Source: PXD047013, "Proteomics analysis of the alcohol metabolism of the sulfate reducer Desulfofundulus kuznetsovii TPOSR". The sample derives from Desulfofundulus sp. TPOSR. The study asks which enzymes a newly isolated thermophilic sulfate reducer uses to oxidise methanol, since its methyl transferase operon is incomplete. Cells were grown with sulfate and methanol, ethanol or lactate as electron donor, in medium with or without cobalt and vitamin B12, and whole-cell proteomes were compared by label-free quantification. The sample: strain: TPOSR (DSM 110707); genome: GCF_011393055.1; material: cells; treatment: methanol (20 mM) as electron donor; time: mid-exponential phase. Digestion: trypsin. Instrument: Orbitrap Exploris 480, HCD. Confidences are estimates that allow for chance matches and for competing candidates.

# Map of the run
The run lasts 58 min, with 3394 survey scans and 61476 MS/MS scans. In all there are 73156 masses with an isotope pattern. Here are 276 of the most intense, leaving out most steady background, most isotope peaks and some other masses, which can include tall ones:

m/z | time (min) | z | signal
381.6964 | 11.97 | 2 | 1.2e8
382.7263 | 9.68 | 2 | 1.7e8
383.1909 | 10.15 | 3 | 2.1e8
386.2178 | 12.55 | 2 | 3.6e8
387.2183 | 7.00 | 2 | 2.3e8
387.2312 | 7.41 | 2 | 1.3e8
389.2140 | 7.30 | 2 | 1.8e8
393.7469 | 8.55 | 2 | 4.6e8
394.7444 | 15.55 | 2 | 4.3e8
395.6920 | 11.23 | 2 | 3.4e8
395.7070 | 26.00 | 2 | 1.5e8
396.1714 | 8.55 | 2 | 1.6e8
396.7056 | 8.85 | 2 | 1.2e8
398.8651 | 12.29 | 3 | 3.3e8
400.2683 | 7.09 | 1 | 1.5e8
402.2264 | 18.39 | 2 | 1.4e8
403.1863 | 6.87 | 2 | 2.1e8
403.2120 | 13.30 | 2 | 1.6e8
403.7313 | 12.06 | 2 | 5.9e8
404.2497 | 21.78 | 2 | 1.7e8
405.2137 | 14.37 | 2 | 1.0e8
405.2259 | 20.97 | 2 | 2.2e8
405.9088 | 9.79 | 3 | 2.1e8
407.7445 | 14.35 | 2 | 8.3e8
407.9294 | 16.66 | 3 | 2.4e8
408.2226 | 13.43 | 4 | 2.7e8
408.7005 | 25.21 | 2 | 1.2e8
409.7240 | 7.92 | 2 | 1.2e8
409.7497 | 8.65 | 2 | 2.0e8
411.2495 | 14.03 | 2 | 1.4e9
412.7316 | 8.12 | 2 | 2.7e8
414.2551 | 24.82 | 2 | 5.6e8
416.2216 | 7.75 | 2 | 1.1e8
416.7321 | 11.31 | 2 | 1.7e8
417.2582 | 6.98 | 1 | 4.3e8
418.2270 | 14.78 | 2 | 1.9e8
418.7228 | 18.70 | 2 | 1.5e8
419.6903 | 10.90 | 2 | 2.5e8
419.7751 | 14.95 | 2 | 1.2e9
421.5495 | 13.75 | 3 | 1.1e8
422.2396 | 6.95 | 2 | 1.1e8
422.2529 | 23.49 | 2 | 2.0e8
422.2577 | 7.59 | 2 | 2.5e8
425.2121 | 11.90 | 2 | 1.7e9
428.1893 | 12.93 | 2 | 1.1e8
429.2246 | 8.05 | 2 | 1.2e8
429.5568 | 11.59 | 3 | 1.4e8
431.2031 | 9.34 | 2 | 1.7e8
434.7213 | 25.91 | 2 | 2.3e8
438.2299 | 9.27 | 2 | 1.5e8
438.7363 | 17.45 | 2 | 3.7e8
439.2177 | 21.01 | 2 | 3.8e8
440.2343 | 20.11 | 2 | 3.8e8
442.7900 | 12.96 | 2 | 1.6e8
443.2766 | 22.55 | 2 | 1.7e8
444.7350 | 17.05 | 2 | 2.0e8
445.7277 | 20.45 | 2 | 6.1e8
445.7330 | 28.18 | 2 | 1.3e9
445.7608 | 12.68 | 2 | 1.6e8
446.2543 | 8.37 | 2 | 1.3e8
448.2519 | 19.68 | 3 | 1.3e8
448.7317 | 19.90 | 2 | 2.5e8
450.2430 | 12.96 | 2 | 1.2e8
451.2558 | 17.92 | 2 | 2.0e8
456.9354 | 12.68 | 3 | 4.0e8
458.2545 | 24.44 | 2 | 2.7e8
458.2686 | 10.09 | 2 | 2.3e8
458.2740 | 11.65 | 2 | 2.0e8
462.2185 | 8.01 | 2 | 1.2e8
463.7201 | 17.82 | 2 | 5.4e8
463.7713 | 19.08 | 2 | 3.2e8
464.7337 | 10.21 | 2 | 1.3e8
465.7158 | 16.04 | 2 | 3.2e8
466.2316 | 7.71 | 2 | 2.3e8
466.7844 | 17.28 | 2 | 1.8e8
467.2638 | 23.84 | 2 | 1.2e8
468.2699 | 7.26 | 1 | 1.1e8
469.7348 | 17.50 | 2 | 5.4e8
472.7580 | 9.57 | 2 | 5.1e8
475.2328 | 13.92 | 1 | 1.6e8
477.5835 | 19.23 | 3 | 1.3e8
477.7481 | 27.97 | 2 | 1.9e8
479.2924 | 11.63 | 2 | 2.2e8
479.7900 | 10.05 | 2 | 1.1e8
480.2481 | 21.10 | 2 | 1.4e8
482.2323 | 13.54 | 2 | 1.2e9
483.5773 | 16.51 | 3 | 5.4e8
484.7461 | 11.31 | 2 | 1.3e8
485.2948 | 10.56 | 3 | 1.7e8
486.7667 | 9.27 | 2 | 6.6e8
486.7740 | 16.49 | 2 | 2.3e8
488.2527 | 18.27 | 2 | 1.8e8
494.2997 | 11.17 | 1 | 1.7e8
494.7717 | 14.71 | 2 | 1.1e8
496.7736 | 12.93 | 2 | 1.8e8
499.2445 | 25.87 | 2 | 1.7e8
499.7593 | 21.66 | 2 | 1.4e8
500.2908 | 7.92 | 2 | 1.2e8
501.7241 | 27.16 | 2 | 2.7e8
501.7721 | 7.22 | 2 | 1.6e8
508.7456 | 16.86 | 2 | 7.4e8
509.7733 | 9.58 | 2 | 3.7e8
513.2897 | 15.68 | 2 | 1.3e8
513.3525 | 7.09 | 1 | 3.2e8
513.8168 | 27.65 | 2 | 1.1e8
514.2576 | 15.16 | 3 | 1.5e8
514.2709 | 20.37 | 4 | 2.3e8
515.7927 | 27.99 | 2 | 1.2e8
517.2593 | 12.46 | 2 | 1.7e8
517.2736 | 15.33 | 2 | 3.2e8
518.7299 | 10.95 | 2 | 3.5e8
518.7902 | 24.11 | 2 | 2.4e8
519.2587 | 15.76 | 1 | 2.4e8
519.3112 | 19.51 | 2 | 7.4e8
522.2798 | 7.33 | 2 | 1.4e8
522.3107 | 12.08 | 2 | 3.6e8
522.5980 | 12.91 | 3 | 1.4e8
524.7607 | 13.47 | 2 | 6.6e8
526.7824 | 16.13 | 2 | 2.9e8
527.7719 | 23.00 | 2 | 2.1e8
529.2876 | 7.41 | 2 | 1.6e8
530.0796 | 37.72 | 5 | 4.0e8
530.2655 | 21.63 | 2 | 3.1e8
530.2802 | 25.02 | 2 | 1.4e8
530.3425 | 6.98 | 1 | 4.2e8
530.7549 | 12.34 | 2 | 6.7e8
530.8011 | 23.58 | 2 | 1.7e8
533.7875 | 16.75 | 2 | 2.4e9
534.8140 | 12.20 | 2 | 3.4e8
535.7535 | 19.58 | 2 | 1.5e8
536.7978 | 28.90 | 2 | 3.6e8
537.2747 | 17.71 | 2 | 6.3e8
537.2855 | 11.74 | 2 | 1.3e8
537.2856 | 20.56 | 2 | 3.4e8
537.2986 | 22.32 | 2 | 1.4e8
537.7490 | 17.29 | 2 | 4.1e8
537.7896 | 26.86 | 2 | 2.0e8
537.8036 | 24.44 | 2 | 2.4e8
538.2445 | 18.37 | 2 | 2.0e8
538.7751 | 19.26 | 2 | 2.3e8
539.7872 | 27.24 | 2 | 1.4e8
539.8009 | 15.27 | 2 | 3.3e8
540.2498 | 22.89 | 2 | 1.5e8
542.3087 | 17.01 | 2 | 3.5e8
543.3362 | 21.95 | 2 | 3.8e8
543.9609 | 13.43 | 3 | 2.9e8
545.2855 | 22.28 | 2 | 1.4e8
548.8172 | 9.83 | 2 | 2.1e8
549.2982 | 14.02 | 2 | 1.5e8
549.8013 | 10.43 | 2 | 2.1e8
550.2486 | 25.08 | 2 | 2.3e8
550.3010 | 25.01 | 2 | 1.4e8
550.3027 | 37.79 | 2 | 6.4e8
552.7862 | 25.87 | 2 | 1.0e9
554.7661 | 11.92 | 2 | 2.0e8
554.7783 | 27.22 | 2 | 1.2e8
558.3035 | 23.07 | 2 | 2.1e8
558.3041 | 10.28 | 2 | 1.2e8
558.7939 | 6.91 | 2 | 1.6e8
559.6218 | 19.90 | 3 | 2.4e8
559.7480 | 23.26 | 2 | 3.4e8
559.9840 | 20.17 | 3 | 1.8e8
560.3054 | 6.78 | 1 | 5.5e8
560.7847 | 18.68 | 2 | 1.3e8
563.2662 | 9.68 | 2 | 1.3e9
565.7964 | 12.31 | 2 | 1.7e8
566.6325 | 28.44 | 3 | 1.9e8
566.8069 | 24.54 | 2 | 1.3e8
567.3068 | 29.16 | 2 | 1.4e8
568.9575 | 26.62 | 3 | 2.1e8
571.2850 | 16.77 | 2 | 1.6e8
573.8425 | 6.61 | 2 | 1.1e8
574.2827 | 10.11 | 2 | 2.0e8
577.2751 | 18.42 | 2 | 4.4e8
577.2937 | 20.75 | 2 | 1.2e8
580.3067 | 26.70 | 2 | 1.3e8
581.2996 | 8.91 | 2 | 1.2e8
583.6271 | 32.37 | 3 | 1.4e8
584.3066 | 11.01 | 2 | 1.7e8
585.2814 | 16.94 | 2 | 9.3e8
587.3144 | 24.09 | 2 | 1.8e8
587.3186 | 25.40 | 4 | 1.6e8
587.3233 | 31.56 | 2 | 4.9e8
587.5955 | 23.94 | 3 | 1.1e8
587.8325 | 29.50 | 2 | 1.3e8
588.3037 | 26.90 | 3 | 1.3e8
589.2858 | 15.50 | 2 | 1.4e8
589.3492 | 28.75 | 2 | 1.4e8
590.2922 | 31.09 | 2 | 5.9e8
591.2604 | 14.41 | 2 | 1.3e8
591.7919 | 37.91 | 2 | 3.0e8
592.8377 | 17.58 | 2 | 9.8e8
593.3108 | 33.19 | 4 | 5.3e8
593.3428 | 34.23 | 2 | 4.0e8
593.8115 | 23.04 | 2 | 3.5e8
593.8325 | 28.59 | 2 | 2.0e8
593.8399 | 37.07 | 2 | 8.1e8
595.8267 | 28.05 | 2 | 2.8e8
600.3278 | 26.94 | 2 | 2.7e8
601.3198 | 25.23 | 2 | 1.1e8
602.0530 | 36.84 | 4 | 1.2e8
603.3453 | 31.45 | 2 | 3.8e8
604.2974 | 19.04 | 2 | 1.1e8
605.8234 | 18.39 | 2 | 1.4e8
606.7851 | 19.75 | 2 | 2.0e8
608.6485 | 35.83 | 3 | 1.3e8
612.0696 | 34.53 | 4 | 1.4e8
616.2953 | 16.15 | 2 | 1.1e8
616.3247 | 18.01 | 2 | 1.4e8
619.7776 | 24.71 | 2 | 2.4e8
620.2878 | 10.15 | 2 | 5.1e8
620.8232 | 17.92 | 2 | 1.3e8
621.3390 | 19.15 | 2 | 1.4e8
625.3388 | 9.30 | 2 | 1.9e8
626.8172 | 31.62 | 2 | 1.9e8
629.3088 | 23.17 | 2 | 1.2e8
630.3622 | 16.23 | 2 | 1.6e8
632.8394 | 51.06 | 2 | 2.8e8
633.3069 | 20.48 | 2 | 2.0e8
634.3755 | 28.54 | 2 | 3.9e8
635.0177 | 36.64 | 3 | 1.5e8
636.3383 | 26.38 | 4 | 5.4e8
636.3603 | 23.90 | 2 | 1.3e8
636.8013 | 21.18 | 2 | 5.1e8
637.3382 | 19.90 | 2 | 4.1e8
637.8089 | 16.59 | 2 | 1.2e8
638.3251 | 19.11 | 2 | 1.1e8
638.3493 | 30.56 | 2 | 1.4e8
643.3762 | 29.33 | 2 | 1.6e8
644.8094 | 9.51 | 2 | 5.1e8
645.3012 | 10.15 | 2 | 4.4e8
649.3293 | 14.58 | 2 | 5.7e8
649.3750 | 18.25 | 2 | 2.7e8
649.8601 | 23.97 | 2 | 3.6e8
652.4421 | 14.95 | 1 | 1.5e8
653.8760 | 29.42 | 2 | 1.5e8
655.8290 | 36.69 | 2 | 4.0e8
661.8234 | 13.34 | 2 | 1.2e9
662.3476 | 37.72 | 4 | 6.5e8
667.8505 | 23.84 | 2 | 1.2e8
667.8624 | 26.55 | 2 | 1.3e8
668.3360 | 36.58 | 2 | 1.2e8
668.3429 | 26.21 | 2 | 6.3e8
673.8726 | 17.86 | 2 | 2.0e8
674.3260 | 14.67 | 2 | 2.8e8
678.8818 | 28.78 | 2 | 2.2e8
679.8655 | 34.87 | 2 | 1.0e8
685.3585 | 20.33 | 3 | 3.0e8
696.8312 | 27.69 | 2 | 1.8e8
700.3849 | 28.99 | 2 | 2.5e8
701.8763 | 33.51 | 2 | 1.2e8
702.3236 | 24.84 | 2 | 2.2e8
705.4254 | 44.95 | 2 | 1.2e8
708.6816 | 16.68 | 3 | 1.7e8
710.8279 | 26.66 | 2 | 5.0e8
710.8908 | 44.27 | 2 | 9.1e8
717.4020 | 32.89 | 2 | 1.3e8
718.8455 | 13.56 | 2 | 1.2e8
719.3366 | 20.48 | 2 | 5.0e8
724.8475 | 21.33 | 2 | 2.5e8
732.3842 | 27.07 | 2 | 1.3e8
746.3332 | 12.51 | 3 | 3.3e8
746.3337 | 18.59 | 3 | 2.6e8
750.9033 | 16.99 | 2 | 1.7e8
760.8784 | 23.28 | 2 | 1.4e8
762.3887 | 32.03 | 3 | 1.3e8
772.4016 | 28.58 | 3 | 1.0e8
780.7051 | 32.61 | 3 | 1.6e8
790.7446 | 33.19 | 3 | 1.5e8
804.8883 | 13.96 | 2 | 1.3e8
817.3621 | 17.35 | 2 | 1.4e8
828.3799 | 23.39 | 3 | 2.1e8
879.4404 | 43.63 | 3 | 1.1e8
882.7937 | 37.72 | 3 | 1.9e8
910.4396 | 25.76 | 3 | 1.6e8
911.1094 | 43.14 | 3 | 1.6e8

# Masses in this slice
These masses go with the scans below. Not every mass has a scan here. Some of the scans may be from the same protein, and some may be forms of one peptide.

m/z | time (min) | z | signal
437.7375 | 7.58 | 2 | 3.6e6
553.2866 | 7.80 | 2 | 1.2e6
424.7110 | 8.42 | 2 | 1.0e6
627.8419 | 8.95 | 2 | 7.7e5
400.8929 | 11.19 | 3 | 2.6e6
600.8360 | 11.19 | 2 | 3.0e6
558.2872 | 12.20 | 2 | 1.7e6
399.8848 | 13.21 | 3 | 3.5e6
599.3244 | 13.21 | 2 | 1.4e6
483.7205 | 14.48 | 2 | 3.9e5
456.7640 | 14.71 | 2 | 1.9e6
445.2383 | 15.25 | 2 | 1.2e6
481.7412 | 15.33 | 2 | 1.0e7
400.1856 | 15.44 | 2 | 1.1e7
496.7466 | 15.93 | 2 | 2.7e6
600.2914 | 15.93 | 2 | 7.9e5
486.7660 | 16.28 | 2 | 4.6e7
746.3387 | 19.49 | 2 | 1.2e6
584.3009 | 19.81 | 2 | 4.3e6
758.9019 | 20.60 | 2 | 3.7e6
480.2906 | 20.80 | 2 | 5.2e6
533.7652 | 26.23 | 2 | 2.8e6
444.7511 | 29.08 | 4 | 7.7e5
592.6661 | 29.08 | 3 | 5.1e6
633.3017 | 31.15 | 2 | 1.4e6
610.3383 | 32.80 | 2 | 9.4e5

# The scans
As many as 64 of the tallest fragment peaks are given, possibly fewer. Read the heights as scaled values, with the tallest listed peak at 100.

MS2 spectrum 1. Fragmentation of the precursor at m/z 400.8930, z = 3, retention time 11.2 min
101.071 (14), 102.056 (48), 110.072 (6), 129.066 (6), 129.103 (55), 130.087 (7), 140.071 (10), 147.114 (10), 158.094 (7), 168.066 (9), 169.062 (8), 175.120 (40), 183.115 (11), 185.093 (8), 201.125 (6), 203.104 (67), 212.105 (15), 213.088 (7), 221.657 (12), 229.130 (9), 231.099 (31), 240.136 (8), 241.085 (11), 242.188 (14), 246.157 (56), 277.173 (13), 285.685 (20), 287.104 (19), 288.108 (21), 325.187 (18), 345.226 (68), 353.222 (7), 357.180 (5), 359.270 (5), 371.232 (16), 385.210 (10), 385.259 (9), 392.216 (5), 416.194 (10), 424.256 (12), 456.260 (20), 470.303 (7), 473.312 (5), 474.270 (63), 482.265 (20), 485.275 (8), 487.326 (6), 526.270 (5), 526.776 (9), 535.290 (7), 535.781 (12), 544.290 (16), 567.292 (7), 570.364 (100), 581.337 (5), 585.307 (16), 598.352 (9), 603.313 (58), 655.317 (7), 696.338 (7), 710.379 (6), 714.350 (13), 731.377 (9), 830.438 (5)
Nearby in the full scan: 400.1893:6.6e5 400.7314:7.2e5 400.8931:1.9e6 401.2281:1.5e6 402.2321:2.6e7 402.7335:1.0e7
Candidates, best first: {"LKEVQEEVAR": "confident"}
From: Glycine--tRNA ligase beta subunit (glyS, A0A1M6A5V4, Desulfofundulus thermosubterraneus)
Fragment ions:
Q immonium	101.071
E immonium	102.056
y1-NH3	158.094
y1	175.120
y2-NH3	229.130
b2	242.188
y2	246.157
y3	345.226
b3-H2O	353.222
y6-H2O 2+	357.180
b3	371.232
y4-H2O	456.260
b4	470.303
y4	474.270
int(KEVQ)	485.275
y9-H2O 2+	535.290
y9-NH3 2+	535.781
y9 2+	544.290
a5	570.364
b5-NH3	581.337
y5-H2O	585.307
b5	598.352
y5	603.313
b6-NH3	710.379
y6-NH3	714.350
y6	731.377
y7	830.438

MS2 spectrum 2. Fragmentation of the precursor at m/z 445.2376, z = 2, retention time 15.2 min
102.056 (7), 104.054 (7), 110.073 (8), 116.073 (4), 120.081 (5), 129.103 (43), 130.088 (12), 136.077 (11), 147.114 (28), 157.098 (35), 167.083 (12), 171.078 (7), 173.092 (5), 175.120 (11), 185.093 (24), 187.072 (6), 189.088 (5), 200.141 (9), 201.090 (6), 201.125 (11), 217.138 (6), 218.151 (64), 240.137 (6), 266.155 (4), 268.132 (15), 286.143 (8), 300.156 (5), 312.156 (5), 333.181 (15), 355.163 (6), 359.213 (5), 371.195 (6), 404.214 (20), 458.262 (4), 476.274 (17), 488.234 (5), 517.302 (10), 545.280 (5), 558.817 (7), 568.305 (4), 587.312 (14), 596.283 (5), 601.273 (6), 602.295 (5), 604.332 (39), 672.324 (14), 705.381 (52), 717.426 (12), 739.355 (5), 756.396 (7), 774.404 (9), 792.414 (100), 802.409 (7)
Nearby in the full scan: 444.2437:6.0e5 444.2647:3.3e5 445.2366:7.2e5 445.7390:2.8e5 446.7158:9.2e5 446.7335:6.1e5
Candidates, best first: {"PSTSLADAK": "confident"}
From: 3-hydroxybutyryl-CoA dehydrogenase (SAMN02745219_02856, A0A1M6KEN2, Desulfofundulus thermosubterraneus)
Fragment ions:
y1-H2O	129.103
y1-NH3	130.088
y1	147.114
a2	157.098
b2-H2O	167.083
int(ST-H2O)	171.078
b2	185.093
int(AD)	187.072
int(ST)	189.088
y2-H2O	200.141
y2-NH3	201.125
y2	218.151
b3-H2O	268.132
b3	286.143
int(LAD)	300.156
y3	333.181
b4-H2O	355.163
int(LADA)	371.195
y4	404.214
y5	517.302
y6-NH3	587.312
y6	604.332
b7	672.324
y7	705.381
y8-H2O	774.404
y8	792.414

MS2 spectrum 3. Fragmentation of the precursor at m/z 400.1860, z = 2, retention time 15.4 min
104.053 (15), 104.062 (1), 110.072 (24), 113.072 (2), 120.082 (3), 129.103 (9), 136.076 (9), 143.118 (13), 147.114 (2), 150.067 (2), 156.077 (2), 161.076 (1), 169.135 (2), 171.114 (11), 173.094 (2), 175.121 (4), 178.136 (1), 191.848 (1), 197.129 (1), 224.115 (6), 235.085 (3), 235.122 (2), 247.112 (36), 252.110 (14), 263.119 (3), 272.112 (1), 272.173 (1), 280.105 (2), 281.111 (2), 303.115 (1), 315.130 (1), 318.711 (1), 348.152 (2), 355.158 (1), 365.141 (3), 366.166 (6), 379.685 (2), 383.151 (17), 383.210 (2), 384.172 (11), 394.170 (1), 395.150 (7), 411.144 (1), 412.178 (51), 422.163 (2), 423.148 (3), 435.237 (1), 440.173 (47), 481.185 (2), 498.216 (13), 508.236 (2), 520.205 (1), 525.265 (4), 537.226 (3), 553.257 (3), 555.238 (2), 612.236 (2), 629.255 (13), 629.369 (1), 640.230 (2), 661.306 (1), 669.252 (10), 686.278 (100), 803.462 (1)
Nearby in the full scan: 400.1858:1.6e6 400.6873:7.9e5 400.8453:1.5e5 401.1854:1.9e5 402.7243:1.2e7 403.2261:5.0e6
Candidates, best first: {"LGMNHPM": "confident"}
From: 3-hydroxybutyryl-CoA dehydrogenase (SAMN02745219_02856, A0A1M6KEN2, Desulfofundulus thermosubterraneus)
Fragment ions:
M immonium	104.053
H immonium	110.072
a2	143.118
b2	171.114
int(NH-CO)	224.115
int(HP)	235.122
y2	247.112
int(NH)	252.110
int(GMN)	303.115
y5 2+	315.130
int(MNH)	383.151
y3	384.172
int(GMNH)	440.173
y4-NH3	481.185
y4	498.216
a5	525.265
b5	553.257
y5-NH3	612.236
y5	629.255
y6-NH3	669.252
y6	686.278

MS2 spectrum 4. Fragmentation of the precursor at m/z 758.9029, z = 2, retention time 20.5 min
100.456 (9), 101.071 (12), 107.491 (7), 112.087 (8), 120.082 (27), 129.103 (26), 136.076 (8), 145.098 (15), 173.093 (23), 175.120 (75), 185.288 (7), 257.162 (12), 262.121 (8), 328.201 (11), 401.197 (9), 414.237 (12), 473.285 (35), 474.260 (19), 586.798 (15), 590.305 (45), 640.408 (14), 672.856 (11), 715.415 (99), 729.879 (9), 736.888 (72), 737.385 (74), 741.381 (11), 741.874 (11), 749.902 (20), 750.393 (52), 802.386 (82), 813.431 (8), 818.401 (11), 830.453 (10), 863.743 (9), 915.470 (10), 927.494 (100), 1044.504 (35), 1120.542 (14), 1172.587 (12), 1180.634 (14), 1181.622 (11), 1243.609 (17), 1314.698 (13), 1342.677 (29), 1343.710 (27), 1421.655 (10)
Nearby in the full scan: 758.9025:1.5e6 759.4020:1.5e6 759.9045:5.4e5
Candidates, best first: {"TAFNRPDLEQAVR": "confident"}
From: Heterodisulfide reductase subunit B (SAMN02745219_00973, A0A1M6DMQ0, Desulfofundulus thermosubterraneus)
Fragment ions:
Q immonium	101.071
R-NH3 immonium	112.087
F immonium	120.082
a2	145.098
b2	173.093
y1	175.120
y2-NH3	257.162
int(FN)	262.121
y3-NH3	328.201
y4	473.285
b10 2+	586.798
b5	590.305
y11 2+	672.856
y6	715.415
p-H2O 2+	749.902
p-NH3 2+	750.393
b7	802.386
y7	830.453
b8	915.470
y8	927.494
b9	1044.504
b10	1172.587
b11	1243.609
b12	1342.677

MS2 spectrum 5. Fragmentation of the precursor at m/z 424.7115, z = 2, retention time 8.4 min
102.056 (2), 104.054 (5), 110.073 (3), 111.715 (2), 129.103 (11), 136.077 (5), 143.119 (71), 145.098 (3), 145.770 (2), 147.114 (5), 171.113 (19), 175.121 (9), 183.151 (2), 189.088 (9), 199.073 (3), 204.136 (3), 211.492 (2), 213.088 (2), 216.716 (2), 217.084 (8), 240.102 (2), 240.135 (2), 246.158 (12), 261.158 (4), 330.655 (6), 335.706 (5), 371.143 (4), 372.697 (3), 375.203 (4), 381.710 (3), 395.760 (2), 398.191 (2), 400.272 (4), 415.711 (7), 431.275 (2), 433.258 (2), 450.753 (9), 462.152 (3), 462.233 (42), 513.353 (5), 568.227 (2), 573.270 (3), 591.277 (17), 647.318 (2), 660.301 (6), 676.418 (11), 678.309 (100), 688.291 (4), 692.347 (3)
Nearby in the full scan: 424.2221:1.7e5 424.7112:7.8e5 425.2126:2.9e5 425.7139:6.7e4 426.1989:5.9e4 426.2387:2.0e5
Candidates, best first: {"GLSESEAR": "confident"}
From: NADPH-dependent 2,4-dienoyl-CoA reductase, sulfur reductase (SAMN02745219_03268, A0A1M6LXL7, Desulfofundulus thermosubterraneus)
Fragment ions:
E immonium	102.056
a2	143.119
b2	171.113
y1	175.121
int(SE-CO)	189.088
int(SE-H2O)	199.073
int(SE)	217.084
b3-H2O	240.135
y2	246.158
y6-H2O 2+	330.655
y3	375.203
p-H2O 2+	415.711
y4	462.233
y5-H2O	573.270
y5	591.277
y6-H2O	660.301
y6	678.309

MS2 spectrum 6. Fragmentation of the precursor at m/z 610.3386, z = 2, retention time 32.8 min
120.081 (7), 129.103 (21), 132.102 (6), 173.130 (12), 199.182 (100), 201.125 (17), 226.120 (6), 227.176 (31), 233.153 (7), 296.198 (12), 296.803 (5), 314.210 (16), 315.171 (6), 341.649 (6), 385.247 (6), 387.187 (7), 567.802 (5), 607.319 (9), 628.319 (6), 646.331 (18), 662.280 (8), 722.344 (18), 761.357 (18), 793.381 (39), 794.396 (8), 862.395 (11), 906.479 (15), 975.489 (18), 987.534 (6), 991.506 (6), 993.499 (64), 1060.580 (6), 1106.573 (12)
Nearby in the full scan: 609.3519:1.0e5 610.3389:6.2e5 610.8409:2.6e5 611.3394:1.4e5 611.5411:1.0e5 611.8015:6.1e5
Candidates, best first: {"ILSLADKMDTL": "confident"}
From: Glycine--tRNA ligase beta subunit (glyS, A0A1M6A5V4, Desulfofundulus thermosubterraneus)
Fragment ions:
y1	132.102
int(LS-CO)	173.130
a2	199.182
int(LS)	201.125
b2	227.176
y2	233.153
b3-H2O	296.198
b3	314.210
int(ADK)	315.171
int(LSLA)	385.247
int(SLAD)	387.187
y5	607.319
y6	722.344
y7	793.381
y8	906.479
y9-H2O	975.489
b9	987.534
y9	993.499
y10	1106.573

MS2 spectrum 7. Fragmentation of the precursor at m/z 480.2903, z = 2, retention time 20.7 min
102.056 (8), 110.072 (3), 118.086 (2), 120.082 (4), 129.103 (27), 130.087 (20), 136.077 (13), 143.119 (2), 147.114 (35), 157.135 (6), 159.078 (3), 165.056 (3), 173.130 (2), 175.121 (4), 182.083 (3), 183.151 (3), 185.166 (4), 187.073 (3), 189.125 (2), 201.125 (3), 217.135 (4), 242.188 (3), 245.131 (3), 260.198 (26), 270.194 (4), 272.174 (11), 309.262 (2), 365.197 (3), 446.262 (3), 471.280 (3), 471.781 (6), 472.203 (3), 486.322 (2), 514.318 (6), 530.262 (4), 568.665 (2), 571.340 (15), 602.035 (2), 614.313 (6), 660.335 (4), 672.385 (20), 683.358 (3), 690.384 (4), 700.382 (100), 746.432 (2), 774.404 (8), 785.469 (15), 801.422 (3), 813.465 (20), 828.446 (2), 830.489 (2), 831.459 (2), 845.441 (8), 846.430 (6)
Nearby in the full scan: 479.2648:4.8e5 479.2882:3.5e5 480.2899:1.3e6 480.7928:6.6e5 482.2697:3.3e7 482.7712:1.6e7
Candidates, best first: {"RLPFGEIK": "fairly confident"}
From: Glycine--tRNA ligase beta subunit (glyS, A0A1M6A5V4, Desulfofundulus thermosubterraneus)
Fragment ions:
E immonium	102.056
F immonium	120.082
y1-H2O	129.103
y1-NH3	130.087
y1	147.114
int(GE-CO)	159.078
int(GE)	187.073
int(PF-CO)	217.135
y2-H2O	242.188
int(PF)	245.131
y2	260.198
b2	270.194
y4	446.262
p-H2O 2+	471.280
p-NH3 2+	471.781
a4	486.322
b4	514.318
b5	571.340
a6	672.385
b6-NH3	683.358
y6	690.384
b6	700.382
a7	785.469
b7	813.465

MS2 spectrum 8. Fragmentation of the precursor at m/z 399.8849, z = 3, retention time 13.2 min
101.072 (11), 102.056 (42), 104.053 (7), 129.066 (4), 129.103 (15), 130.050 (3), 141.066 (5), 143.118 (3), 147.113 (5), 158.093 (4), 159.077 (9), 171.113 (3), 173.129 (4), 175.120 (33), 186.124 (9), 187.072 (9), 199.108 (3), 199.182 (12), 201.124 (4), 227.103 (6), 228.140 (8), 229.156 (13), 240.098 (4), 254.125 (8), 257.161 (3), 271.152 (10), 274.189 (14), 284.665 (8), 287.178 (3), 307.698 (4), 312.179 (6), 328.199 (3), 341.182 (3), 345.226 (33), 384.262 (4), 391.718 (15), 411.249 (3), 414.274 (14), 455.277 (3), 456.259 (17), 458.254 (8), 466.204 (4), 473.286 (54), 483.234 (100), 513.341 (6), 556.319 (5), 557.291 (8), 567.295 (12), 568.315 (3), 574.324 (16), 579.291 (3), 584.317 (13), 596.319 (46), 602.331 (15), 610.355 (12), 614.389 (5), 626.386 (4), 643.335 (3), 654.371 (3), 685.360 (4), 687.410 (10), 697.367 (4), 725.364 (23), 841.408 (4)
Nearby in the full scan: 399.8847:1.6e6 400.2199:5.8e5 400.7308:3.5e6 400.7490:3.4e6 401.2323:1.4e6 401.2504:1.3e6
Compared with scan 4, the neutral mass is about 319.16 Da lighter. Shared peaks include scan 4's y1 and y4. Shifted by that mass: that scan's b5 to 271.152 (b2 here), b7 to 483.234 (b4 here), b8 to 596.319 (b5 here).
Candidates, best first: {"NRPDLEQAVR": "confident"}
From: Heterodisulfide reductase subunit B (SAMN02745219_00973, A0A1M6DMQ0, Desulfofundulus thermosubterraneus)
Fragment ions:
Q immonium	101.072
E immonium	102.056
int(AV-CO)	143.118
y1-NH3	158.093
int(AV)	171.113
y1	175.120
b2-NH3	254.125
y2-NH3	257.161
b2	271.152
y2	274.189
y3-NH3	328.199
y3	345.226
y4-H2O	455.277
y4-NH3	456.259
b4-NH3	466.204
y4	473.286
b4	483.234
b5-NH3	579.291
y5-H2O	584.317
b5	596.319
y5	602.331
a6	697.367
b6	725.364

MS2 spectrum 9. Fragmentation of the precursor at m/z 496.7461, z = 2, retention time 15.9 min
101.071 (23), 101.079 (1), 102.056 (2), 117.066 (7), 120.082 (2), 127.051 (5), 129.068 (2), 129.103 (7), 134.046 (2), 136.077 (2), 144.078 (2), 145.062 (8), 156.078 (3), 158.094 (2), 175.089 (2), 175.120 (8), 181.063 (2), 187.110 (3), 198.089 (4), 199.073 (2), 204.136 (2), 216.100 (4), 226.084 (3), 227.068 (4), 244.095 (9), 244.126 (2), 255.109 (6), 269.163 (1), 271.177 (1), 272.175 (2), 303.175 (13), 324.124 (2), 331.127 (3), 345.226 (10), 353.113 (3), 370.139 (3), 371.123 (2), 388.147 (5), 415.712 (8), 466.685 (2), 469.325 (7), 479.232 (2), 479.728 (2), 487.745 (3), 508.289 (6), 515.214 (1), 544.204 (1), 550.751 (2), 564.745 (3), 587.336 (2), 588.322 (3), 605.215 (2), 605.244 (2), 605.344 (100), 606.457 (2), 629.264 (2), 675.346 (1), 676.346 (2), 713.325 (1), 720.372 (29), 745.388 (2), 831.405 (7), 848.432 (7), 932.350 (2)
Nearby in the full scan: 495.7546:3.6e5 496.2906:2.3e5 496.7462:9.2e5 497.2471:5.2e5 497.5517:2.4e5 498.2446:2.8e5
Candidates, best first: {"GSQDPYGLR": "confident"}
From: Glycine--tRNA ligase beta subunit (glyS, A0A1M6A5V4, Desulfofundulus thermosubterraneus)
Fragment ions:
Q immonium	101.071
a2	117.066
b2-H2O	127.051
Y immonium	136.077
b2	145.062
y1-NH3	158.094
y1	175.120
int(SQ-H2O)	198.089
int(SQ)	216.100
int(QD)	244.095
b3-H2O	255.109
y2-NH3	271.177
y5 2+	303.175
int(SQD)	331.127
y3	345.226
b4-H2O	370.139
b4-NH3	371.123
b4	388.147
y7-H2O 2+	415.712
p-H2O 2+	487.745
y4	508.289
y5-NH3	588.322
y5	605.344
y6	720.372
y7-NH3	831.405
y7	848.432

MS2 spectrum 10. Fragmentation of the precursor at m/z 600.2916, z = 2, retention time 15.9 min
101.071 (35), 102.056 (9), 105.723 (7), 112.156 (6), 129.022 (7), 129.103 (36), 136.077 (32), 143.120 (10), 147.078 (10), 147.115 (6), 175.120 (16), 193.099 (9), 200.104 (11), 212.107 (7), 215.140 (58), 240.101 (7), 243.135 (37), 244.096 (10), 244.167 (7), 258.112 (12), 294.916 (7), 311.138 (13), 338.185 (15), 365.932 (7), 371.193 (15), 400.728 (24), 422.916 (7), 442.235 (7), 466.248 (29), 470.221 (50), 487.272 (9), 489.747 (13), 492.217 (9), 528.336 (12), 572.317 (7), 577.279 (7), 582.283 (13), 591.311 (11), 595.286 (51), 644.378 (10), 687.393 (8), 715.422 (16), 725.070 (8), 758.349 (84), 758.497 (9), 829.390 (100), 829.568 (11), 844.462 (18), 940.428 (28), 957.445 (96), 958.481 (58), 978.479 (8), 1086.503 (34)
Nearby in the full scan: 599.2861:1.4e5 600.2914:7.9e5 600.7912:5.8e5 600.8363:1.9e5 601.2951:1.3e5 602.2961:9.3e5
Candidates, best first: {"IEQAYEQYR": "confident"}
From: Glycine--tRNA ligase beta subunit (glyS, A0A1M6A5V4, Desulfofundulus thermosubterraneus)
Fragment ions:
Q immonium	101.071
E immonium	102.056
Y immonium	136.077
y1	175.120
int(QA)	200.104
a2	215.140
int(EQ-H2O)	240.101
b2	243.135
int(EQ)	258.112
y2	338.185
b3	371.193
b4	442.235
y3	466.248
y7-H2O 2+	470.221
y4-H2O	577.279
y4	595.286
y5	758.349
y6	829.390
y7-NH3	940.428
y7	957.445
y8	1086.503

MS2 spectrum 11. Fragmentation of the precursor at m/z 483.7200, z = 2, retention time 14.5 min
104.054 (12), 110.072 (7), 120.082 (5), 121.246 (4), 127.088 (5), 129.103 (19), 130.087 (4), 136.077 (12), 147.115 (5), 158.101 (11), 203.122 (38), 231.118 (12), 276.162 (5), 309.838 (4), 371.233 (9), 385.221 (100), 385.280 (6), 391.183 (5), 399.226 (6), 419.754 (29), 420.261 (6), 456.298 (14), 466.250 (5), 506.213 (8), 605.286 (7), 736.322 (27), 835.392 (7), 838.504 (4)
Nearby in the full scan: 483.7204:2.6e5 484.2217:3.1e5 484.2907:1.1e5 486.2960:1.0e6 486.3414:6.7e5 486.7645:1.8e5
Candidates, best first: {"MVMVDDEK": "confident"}
From: Glycine--tRNA ligase beta subunit (glyS, A0A1M6A5V4, Desulfofundulus thermosubterraneus)
Fragment ions:
M immonium	104.054
y1-H2O	129.103
y1-NH3	130.087
y1	147.115
a2	203.122
b2	231.118
y3	391.183
y4	506.213
y5	605.286
y6	736.322
y7	835.392

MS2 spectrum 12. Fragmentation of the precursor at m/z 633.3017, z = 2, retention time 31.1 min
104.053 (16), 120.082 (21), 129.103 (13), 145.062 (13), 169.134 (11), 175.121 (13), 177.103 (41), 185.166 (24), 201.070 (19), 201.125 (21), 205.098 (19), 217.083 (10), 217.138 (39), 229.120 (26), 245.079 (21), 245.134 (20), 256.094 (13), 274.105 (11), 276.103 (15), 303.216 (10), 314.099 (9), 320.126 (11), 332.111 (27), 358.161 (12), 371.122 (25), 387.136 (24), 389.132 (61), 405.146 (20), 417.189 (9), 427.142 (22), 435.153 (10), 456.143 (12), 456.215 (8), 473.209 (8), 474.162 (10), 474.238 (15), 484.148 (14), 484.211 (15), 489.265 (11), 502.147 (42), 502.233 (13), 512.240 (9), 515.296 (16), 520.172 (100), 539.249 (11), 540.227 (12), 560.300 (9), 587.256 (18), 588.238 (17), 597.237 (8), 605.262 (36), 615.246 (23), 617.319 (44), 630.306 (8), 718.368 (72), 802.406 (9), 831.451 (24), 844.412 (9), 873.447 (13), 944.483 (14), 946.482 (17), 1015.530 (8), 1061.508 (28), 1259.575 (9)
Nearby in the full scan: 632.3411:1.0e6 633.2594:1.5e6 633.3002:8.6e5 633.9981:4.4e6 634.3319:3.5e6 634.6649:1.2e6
Candidates, best first: {"GFDDLTGAWQR": "confident"}
From: Glycine--tRNA ligase beta subunit (glyS, A0A1M6A5V4, Desulfofundulus thermosubterraneus)
Fragment ions:
F immonium	120.082
y1	175.121
a2	177.103
b2	205.098
b3	320.126
b4	435.153
y3	489.265
y4	560.300
y5	617.319
y6	718.368
y7	831.451
y8	946.482
y9	1061.508

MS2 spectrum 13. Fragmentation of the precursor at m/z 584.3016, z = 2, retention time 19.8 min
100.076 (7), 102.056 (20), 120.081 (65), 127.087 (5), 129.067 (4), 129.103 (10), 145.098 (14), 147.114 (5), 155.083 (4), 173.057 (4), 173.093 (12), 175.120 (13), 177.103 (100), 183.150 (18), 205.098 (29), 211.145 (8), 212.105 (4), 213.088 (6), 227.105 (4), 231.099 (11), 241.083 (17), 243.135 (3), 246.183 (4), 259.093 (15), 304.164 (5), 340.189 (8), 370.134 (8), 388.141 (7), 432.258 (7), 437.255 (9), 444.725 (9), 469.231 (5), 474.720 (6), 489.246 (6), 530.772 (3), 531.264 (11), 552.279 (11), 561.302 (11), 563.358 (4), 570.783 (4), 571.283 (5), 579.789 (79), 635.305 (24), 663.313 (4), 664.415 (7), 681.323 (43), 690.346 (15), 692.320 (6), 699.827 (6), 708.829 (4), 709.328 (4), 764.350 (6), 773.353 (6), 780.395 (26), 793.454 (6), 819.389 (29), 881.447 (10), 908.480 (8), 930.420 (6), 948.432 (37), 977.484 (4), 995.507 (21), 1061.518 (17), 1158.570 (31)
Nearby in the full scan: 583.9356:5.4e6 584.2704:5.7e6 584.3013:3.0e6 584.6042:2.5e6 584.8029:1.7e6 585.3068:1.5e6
Candidates, best first: {"ATSDETFAVVK": "fairly confident"}
From: 3-hydroxybutyryl-CoA dehydrogenase (SAMN02745219_02856, A0A1M6KEN2, Desulfofundulus thermosubterraneus)
Fragment ions:
E immonium	102.056
F immonium	120.081
y1-H2O	129.103
a2	145.098
y1	147.114
b2-H2O	155.083
b2	173.093
y2	246.183
y5	563.358
y6	664.415
y7	793.454
y8	908.480
y9	995.507

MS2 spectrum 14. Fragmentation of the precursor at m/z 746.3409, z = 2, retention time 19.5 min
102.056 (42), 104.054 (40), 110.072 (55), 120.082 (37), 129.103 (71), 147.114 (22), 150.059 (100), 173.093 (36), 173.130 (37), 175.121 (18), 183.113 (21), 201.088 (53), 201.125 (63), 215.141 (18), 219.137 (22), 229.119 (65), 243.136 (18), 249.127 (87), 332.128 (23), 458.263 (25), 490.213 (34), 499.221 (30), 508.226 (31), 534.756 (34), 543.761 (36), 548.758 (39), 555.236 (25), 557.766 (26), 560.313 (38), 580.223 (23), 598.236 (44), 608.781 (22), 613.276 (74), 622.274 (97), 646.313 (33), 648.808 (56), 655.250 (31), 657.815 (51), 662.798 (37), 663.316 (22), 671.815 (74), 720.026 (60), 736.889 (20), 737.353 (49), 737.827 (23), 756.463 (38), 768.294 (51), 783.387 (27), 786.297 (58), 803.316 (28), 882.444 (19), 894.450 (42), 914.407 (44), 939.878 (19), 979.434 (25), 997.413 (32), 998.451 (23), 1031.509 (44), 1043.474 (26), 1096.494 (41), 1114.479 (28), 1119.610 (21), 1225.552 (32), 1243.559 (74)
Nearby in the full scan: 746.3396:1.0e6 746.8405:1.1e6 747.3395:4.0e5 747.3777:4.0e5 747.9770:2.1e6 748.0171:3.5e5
Candidates, best first: {"EAMEHGMKTVEVM": "confident"}
From: Small ribosomal subunit protein uS11 (rpsK, A0A1M6GA75, Desulfofundulus thermosubterraneus)
Fragment ions:
a1	102.056
M immonium	104.054
H immonium	110.072
y1	150.059
a2	173.093
int(TV-CO)	173.130
int(TV-H2O)	183.113
b2	201.088
int(TV)	201.125
int(VE)	229.119
y2	249.127
b3	332.128
int(KTVE)	458.263
b9-H2O 2+	499.221
b9 2+	508.226
b10-H2O 2+	548.758
b10 2+	557.766
b5-H2O	580.223
b5	598.236
b11-H2O 2+	613.276
b11 2+	622.274
b6	655.250
b12-H2O 2+	662.798
b12 2+	671.815
p-NH3 2+	737.827
b7-H2O	768.294
b7	786.297
y8	894.450
b8	914.407
b9-H2O	997.413
y9	1031.509
b10-H2O	1096.494
b11-H2O	1225.552
b11	1243.559

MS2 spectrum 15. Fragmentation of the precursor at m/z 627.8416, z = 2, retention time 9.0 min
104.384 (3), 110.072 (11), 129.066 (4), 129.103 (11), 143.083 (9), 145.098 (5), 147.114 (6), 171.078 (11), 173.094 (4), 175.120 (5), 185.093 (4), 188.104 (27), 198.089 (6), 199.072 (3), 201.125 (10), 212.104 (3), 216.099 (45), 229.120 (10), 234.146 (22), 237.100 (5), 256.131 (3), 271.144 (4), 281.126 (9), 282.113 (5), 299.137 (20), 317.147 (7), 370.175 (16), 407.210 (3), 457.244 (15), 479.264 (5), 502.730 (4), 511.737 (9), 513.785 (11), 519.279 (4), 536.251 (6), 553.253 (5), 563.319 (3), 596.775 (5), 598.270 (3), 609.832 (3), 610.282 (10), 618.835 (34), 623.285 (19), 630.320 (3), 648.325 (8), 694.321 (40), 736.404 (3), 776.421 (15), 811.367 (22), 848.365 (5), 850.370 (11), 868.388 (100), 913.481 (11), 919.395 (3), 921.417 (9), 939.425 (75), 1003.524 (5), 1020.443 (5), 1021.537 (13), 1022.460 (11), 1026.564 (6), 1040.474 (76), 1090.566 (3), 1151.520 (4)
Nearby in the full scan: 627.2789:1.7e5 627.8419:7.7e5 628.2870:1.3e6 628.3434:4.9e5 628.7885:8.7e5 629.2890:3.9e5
Candidates, best first: {"EVLHKELGDSK": "confident"}
From: 3-hydroxybutyryl-CoA dehydrogenase (SAMN02745219_02856, A0A1M6KEN2, Desulfofundulus thermosubterraneus)
Fragment ions:
H immonium	110.072
y1-H2O	129.103
y1	147.114
a2	201.125
b2	229.120
y2	234.146
y8 2+	457.244
b4	479.264
y9 2+	513.785
y5	519.279
y10 2+	563.319
p-H2O 2+	618.835
y6-H2O	630.320
y6	648.325
b6	736.404
y7	776.421
y8	913.481
b9-H2O	1003.524
b9	1021.537
y9	1026.564
b10-H2O	1090.566

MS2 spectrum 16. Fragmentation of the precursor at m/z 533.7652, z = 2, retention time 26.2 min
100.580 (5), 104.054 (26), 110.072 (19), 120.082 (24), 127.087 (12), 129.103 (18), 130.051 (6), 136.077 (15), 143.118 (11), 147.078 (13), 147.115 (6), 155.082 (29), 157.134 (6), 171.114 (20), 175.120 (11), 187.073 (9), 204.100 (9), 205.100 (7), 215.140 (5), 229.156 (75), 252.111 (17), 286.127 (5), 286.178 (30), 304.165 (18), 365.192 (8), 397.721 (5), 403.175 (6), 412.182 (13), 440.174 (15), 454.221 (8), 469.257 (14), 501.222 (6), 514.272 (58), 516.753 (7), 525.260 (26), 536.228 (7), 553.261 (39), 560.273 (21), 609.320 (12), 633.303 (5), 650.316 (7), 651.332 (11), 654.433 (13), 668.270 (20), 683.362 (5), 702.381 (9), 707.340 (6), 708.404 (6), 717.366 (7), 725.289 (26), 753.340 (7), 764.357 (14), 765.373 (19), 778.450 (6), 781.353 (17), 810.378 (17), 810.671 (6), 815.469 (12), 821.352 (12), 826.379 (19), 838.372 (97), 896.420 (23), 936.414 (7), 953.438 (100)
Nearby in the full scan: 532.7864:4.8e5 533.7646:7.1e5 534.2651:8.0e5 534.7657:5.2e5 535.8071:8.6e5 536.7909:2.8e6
Relative to scan 3, this peptide measures about 267.16 Da heavier. The peaks in common include scan 3's b2 and b5. Moved by the same mass: scan 3's y2 to 514.272 (y5 here), y3 to 651.332 (y6 here), y4 to 765.373 (y7 here), y5 to 896.420 (y8 here), y6 to 953.438 (y9 here).
Candidates, best first: {"LGMNHPMGPL": "confident"}
From: 3-hydroxybutyryl-CoA dehydrogenase (SAMN02745219_02856, A0A1M6KEN2, Desulfofundulus thermosubterraneus)
Fragment ions:
M immonium	104.054
H immonium	110.072
int(GP-CO)	127.087
a2	143.118
int(GP)	155.082
b2	171.114
y2	229.156
int(NH)	252.111
y3	286.178
int(GMNH)	440.174
y5	514.272
p-NH3 2+	525.260
b5-NH3	536.228
b5	553.261
b6	650.316
y6	651.332
y7	765.373
b7	781.353
a8	810.378
b8-NH3	821.352
b8	838.372
y8	896.420
y9-NH3	936.414
y9	953.438

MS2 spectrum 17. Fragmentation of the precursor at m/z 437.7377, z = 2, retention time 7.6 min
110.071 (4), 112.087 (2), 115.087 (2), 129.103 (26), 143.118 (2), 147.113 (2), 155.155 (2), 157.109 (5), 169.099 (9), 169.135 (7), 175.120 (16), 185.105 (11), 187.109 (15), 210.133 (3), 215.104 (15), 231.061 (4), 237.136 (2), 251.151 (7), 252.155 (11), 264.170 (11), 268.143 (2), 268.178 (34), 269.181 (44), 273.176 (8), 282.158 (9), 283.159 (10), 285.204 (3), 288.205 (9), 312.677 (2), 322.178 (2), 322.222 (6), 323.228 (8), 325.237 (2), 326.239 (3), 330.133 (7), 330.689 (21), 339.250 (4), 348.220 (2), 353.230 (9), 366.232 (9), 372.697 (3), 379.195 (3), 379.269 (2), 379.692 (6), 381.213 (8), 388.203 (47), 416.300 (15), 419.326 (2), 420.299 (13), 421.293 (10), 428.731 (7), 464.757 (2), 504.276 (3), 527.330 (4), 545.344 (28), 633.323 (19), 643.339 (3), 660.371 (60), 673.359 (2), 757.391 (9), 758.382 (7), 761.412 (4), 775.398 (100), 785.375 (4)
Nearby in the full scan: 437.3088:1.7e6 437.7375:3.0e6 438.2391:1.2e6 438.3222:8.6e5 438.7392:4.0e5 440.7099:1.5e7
Candidates, best first: {"VDDEKIR": "confident"}
From: Glycine--tRNA ligase beta subunit (glyS, A0A1M6A5V4, Desulfofundulus thermosubterraneus)
Fragment ions:
R-NH3 immonium	112.087
y1-H2O	157.109
y1	175.120
a2	187.109
b2	215.104
int(DD)	231.061
y4-H2O 2+	264.170
y4 2+	273.176
y2	288.205
y5-NH3 2+	322.178
b3	330.133
y5 2+	330.689
y6-H2O 2+	379.195
y6-NH3 2+	379.692
y6 2+	388.203
y3	416.300
p-H2O 2+	428.731
y4-H2O	527.330
y4	545.344
y5-NH3	643.339
y5	660.371
y6-H2O	757.391
y6	775.398

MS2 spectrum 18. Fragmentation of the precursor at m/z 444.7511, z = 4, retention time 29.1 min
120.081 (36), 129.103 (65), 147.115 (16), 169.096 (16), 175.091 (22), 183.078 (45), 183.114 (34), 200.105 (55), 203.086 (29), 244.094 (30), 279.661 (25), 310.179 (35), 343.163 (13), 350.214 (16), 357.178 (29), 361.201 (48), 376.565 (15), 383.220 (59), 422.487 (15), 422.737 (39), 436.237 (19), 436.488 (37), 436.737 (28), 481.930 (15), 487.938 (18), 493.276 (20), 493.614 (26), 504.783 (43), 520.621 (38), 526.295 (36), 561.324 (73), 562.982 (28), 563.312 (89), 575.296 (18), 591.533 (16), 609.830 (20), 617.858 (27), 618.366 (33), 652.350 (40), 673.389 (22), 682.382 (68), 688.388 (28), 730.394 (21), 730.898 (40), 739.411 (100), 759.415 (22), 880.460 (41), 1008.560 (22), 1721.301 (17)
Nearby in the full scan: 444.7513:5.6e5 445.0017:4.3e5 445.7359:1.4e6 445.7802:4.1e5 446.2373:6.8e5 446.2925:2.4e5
Candidates, best first: {"AQVNEILKDIGREYK": "confident"}
From: Heterodisulfide reductase subunit B (SAMN02745219_00973, A0A1M6DMQ0, Desulfofundulus thermosubterraneus)
Fragment ions:
y1-H2O	129.103
y1	147.115
b2-NH3	183.078
b2	200.105
int(NE)	244.094
y2	310.179
int(VNE)	343.163
int(NEI)	357.178
y6 2+	383.220
y12 3+	493.276
y12 3+ isotope	493.614
y8 2+	504.783
y13 3+	526.295
y9 2+	561.324
y5	652.350
y11-H2O 2+	673.389
y11 2+	682.382
y12-NH3 2+	730.898
y12 2+	739.411
y7	880.460
y8	1008.560

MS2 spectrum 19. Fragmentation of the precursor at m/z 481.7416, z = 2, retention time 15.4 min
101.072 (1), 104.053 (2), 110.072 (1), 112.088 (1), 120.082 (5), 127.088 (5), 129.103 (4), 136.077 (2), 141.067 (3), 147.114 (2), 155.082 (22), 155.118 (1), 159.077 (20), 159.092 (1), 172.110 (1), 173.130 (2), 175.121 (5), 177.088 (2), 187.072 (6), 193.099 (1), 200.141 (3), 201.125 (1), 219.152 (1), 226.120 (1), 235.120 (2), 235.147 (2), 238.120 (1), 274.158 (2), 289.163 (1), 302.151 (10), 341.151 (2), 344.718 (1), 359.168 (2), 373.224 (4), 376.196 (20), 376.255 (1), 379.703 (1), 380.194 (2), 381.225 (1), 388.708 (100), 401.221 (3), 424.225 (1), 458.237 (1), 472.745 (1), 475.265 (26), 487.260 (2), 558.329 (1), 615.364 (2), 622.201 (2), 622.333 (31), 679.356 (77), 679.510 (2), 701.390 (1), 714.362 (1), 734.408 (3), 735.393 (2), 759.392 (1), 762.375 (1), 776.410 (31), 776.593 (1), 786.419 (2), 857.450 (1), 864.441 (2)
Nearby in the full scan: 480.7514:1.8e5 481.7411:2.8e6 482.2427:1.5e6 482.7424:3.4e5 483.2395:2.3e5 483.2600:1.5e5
Candidates, best first: {"DAPGFVSNR": "confident"}
From: 3-hydroxybutyryl-CoA dehydrogenase (SAMN02745219_02856, A0A1M6KEN2, Desulfofundulus thermosubterraneus)
Fragment ions:
R-NH3 immonium	112.088
F immonium	120.082
int(PG-CO)	127.088
int(PG)	155.082
a2	159.077
y1	175.121
b2	187.072
int(APG)	226.120
y2	289.163
int(PGF)	302.151
b4	341.151
y3-NH3	359.168
y3	376.196
y7-H2O 2+	379.703
y7-NH3 2+	380.194
y7 2+	388.708
int(PGFV)	401.221
y8 2+	424.225
y4-NH3	458.237
y4	475.265
y5	622.333
y6	679.356
y7	776.410

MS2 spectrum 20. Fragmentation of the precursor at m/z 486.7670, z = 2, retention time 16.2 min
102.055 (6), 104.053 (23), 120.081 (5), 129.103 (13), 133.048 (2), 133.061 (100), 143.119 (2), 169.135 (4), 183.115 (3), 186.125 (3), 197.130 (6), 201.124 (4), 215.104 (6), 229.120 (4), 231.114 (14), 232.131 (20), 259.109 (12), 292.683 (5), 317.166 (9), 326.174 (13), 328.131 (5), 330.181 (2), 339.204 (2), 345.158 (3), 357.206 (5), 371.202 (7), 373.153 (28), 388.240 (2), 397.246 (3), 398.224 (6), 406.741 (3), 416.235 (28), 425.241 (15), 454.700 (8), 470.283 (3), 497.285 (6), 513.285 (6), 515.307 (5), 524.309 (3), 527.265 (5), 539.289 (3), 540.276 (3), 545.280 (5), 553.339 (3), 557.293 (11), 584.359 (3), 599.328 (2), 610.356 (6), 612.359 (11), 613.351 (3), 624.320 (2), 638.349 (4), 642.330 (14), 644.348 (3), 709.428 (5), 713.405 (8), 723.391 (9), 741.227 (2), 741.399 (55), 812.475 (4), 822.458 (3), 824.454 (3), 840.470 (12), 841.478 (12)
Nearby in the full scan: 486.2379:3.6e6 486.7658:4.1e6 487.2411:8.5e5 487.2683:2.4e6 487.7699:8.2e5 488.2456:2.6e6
Candidates, best first: {"MGKVPVEVN": "confident"}
From: 3-hydroxybutyryl-CoA dehydrogenase (SAMN02745219_02856, A0A1M6KEN2, Desulfofundulus thermosubterraneus)
Fragment ions:
E immonium	102.055
M immonium	104.053
y1	133.061
int(VP-CO)	169.135
int(GK)	186.125
int(VP)	197.130
int(VE-CO)	201.124
y2-NH3	215.104
int(VE)	229.120
y2	232.131
b3	317.166
int(PVE)	326.174
b7 2+	371.202
a4	388.240
b4-H2O	398.224
b4	416.235
int(VPVE)	425.241
b5	513.285
y5-H2O	539.289
y5-NH3	540.276
y5	557.293
a6	584.359
b6	612.359
y6-H2O	638.349
a7	713.405
b7-H2O	723.391
b7	741.399
a8	812.475
b8-H2O	822.458
y8-NH3	824.454
b8	840.470
y8	841.478

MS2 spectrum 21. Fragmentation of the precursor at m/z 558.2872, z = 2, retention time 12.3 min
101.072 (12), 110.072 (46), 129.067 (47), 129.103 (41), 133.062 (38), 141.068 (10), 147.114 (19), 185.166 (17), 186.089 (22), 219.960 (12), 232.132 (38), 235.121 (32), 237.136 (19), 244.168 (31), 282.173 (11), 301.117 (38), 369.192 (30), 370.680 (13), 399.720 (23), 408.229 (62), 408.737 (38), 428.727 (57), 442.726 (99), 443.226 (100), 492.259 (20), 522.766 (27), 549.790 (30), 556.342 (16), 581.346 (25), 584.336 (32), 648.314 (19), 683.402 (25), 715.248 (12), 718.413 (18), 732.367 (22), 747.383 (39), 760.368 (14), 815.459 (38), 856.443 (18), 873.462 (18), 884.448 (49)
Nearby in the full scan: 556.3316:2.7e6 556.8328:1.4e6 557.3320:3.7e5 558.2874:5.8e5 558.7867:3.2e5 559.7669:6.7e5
Candidates, best first: {"AGGDPHLVHVN": "confident"}
From: Phosphoribosylformylglycinamidine synthase subunit PurQ (purQ, A0A1M6J4J2, Desulfofundulus thermosubterraneus)
Fragment ions:
a2	101.072
H immonium	110.072
b2	129.067
y1	133.062
b3	186.089
y2	232.132
int(PH)	235.121
int(VH)	237.136
b4	301.117
y3	369.192
y7-NH3 2+	399.720
y7 2+	408.229
b9 2+	442.726
b9 2+ isotope	443.226
b10 2+	492.259
y10 2+	522.766
y5	581.346
int(PHLVH)	584.336
b7	648.314
int(PHLVHV)	683.402
y6	718.413
b8	747.383
y7	815.459
a9	856.443
b9	884.448

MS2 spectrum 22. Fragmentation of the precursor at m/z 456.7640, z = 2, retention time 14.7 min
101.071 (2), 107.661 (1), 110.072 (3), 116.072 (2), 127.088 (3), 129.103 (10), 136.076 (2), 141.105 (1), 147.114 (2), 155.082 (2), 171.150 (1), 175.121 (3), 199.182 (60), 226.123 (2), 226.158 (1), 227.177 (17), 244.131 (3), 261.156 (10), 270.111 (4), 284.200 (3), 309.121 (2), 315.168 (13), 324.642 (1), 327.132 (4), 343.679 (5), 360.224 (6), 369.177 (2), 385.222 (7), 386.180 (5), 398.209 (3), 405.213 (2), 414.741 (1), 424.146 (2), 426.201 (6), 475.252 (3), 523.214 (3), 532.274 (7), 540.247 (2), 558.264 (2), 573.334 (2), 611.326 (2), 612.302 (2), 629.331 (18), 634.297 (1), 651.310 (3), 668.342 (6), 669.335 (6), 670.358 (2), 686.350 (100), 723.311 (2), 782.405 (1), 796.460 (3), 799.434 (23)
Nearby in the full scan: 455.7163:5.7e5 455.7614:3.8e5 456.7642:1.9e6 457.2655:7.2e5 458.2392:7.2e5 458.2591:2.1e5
Candidates, best first: {"ILGPGDVNK": "confident"}
From: NADPH-dependent 2,4-dienoyl-CoA reductase, sulfur reductase (SAMN02745219_03268, A0A1M6LXL7, Desulfofundulus thermosubterraneus)
Fragment ions:
int(GP-CO)	127.088
y1-H2O	129.103
y1	147.114
int(GP)	155.082
a2	199.182
b2	227.177
y2-NH3	244.131
y2	261.156
int(PGD)	270.111
b3	284.200
y6 2+	315.168
int(GPGD)	327.132
y7 2+	343.679
y3	360.224
int(PGDV)	369.177
y4	475.252
y5	532.274
y6-H2O	611.326
y6-NH3	612.302
y6	629.331
y7-H2O	668.342
y7	686.350
y8-NH3	782.405
y8	799.434

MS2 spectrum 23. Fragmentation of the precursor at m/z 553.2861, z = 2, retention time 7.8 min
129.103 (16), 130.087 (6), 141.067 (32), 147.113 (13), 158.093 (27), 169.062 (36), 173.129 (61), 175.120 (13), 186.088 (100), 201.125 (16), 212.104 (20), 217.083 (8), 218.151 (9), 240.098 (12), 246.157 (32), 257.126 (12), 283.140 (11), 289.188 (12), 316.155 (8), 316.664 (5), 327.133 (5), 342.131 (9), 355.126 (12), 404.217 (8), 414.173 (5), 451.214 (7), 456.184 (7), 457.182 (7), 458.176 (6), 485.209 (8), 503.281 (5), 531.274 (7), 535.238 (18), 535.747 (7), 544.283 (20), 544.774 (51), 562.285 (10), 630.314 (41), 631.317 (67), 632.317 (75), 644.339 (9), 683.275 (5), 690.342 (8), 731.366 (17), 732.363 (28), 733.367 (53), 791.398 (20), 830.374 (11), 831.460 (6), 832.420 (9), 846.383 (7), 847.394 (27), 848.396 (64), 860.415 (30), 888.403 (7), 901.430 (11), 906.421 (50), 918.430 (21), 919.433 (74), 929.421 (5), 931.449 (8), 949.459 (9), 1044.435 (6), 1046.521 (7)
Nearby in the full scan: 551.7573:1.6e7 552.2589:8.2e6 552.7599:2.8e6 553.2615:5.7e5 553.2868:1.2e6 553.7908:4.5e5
Candidates, best first: {"RTGLSESEAR": "confident"}
From: NADPH-dependent 2,4-dienoyl-CoA reductase, sulfur reductase (SAMN02745219_03268, A0A1M6LXL7, Desulfofundulus thermosubterraneus)
Fragment ions:
y1-NH3	158.093
y1	175.120
y2	246.157
p-H2O 2+	544.283
p-NH3 2+	544.774
b6	644.339
b7	731.366
y7	791.398
a8	832.420
b8	860.415
b9	931.449
y9	949.459

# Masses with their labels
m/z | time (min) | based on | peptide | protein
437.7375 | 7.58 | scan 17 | VDDEKIR | glyS
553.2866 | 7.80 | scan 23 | RTGLSESEAR | NADPH-dependent 2,4-dienoyl-CoA reductase, sulfur reductase (A0A1M6LXL7)
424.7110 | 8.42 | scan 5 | GLSESEAR | NADPH-dependent 2,4-dienoyl-CoA reductase, sulfur reductase (A0A1M6LXL7)
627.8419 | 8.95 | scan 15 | EVLHKELGDSK | 3-hydroxybutyryl-CoA dehydrogenase (A0A1M6KEN2)
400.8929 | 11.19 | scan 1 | LKEVQEEVAR | glyS
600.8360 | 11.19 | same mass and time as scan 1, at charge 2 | LKEVQEEVAR | glyS
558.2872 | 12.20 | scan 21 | AGGDPHLVHVN | purQ
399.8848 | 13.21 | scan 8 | NRPDLEQAVR | Heterodisulfide reductase subunit B (A0A1M6DMQ0)
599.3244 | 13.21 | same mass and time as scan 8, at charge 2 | NRPDLEQAVR | Heterodisulfide reductase subunit B (A0A1M6DMQ0)
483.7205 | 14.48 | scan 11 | MVMVDDEK | glyS
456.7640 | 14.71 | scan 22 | ILGPGDVNK | NADPH-dependent 2,4-dienoyl-CoA reductase, sulfur reductase (A0A1M6LXL7)
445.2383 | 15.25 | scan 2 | PSTSLADAK | 3-hydroxybutyryl-CoA dehydrogenase (A0A1M6KEN2)
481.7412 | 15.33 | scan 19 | DAPGFVSNR | 3-hydroxybutyryl-CoA dehydrogenase (A0A1M6KEN2)
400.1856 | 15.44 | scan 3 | LGMNHPM | 3-hydroxybutyryl-CoA dehydrogenase (A0A1M6KEN2)
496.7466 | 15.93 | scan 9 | GSQDPYGLR | glyS
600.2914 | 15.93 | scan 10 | IEQAYEQYR | glyS
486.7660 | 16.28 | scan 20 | MGKVPVEVN | 3-hydroxybutyryl-CoA dehydrogenase (A0A1M6KEN2)
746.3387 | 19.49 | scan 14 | EAMEHGMKTVEVM | rpsK
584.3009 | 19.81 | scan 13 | ATSDETFAVVK | 3-hydroxybutyryl-CoA dehydrogenase (A0A1M6KEN2)
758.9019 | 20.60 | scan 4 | TAFNRPDLEQAVR | Heterodisulfide reductase subunit B (A0A1M6DMQ0)
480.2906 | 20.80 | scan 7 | RLPFGEIK | glyS
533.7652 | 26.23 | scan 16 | LGMNHPMGPL | 3-hydroxybutyryl-CoA dehydrogenase (A0A1M6KEN2)
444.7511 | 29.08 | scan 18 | AQVNEILKDIGREYK | Heterodisulfide reductase subunit B (A0A1M6DMQ0)
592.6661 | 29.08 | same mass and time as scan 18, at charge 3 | AQVNEILKDIGREYK | Heterodisulfide reductase subunit B (A0A1M6DMQ0)
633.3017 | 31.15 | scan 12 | GFDDLTGAWQR | glyS
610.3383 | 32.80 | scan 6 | ILSLADKMDTL | glyS

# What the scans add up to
- Scans 1, 6, 7, 9, 10, 11, 12 and 17: 8 peptides of Glycine--tRNA ligase beta subunit (glyS, A0A1M6A5V4, Desulfofundulus thermosubterraneus). These scans cover residues 39-46, 453-463, 475-483, 506-514, 559-569, 621-630 and 659-668 of its 701 residues.
- Scans 2, 3, 13, 15, 16, 19 and 20: 7 peptides of 3-hydroxybutyryl-CoA dehydrogenase (SAMN02745219_02856, A0A1M6KEN2, Desulfofundulus thermosubterraneus). These scans cover residues 73-81, 158-168, 174-191, 220-229 and 245-255 of its 284 residues.
- Scans 4, 8 and 18: 3 peptides of Heterodisulfide reductase subunit B (SAMN02745219_00973, A0A1M6DMQ0, Desulfofundulus thermosubterraneus). These scans cover residues 11-23 and 100-114 of its 296 residues.
- Scans 5, 22 and 23: 3 peptides of NADPH-dependent 2,4-dienoyl-CoA reductase, sulfur reductase (SAMN02745219_03268, A0A1M6LXL7, Desulfofundulus thermosubterraneus). These scans cover residues 351-360 and 404-412 of its 569 residues.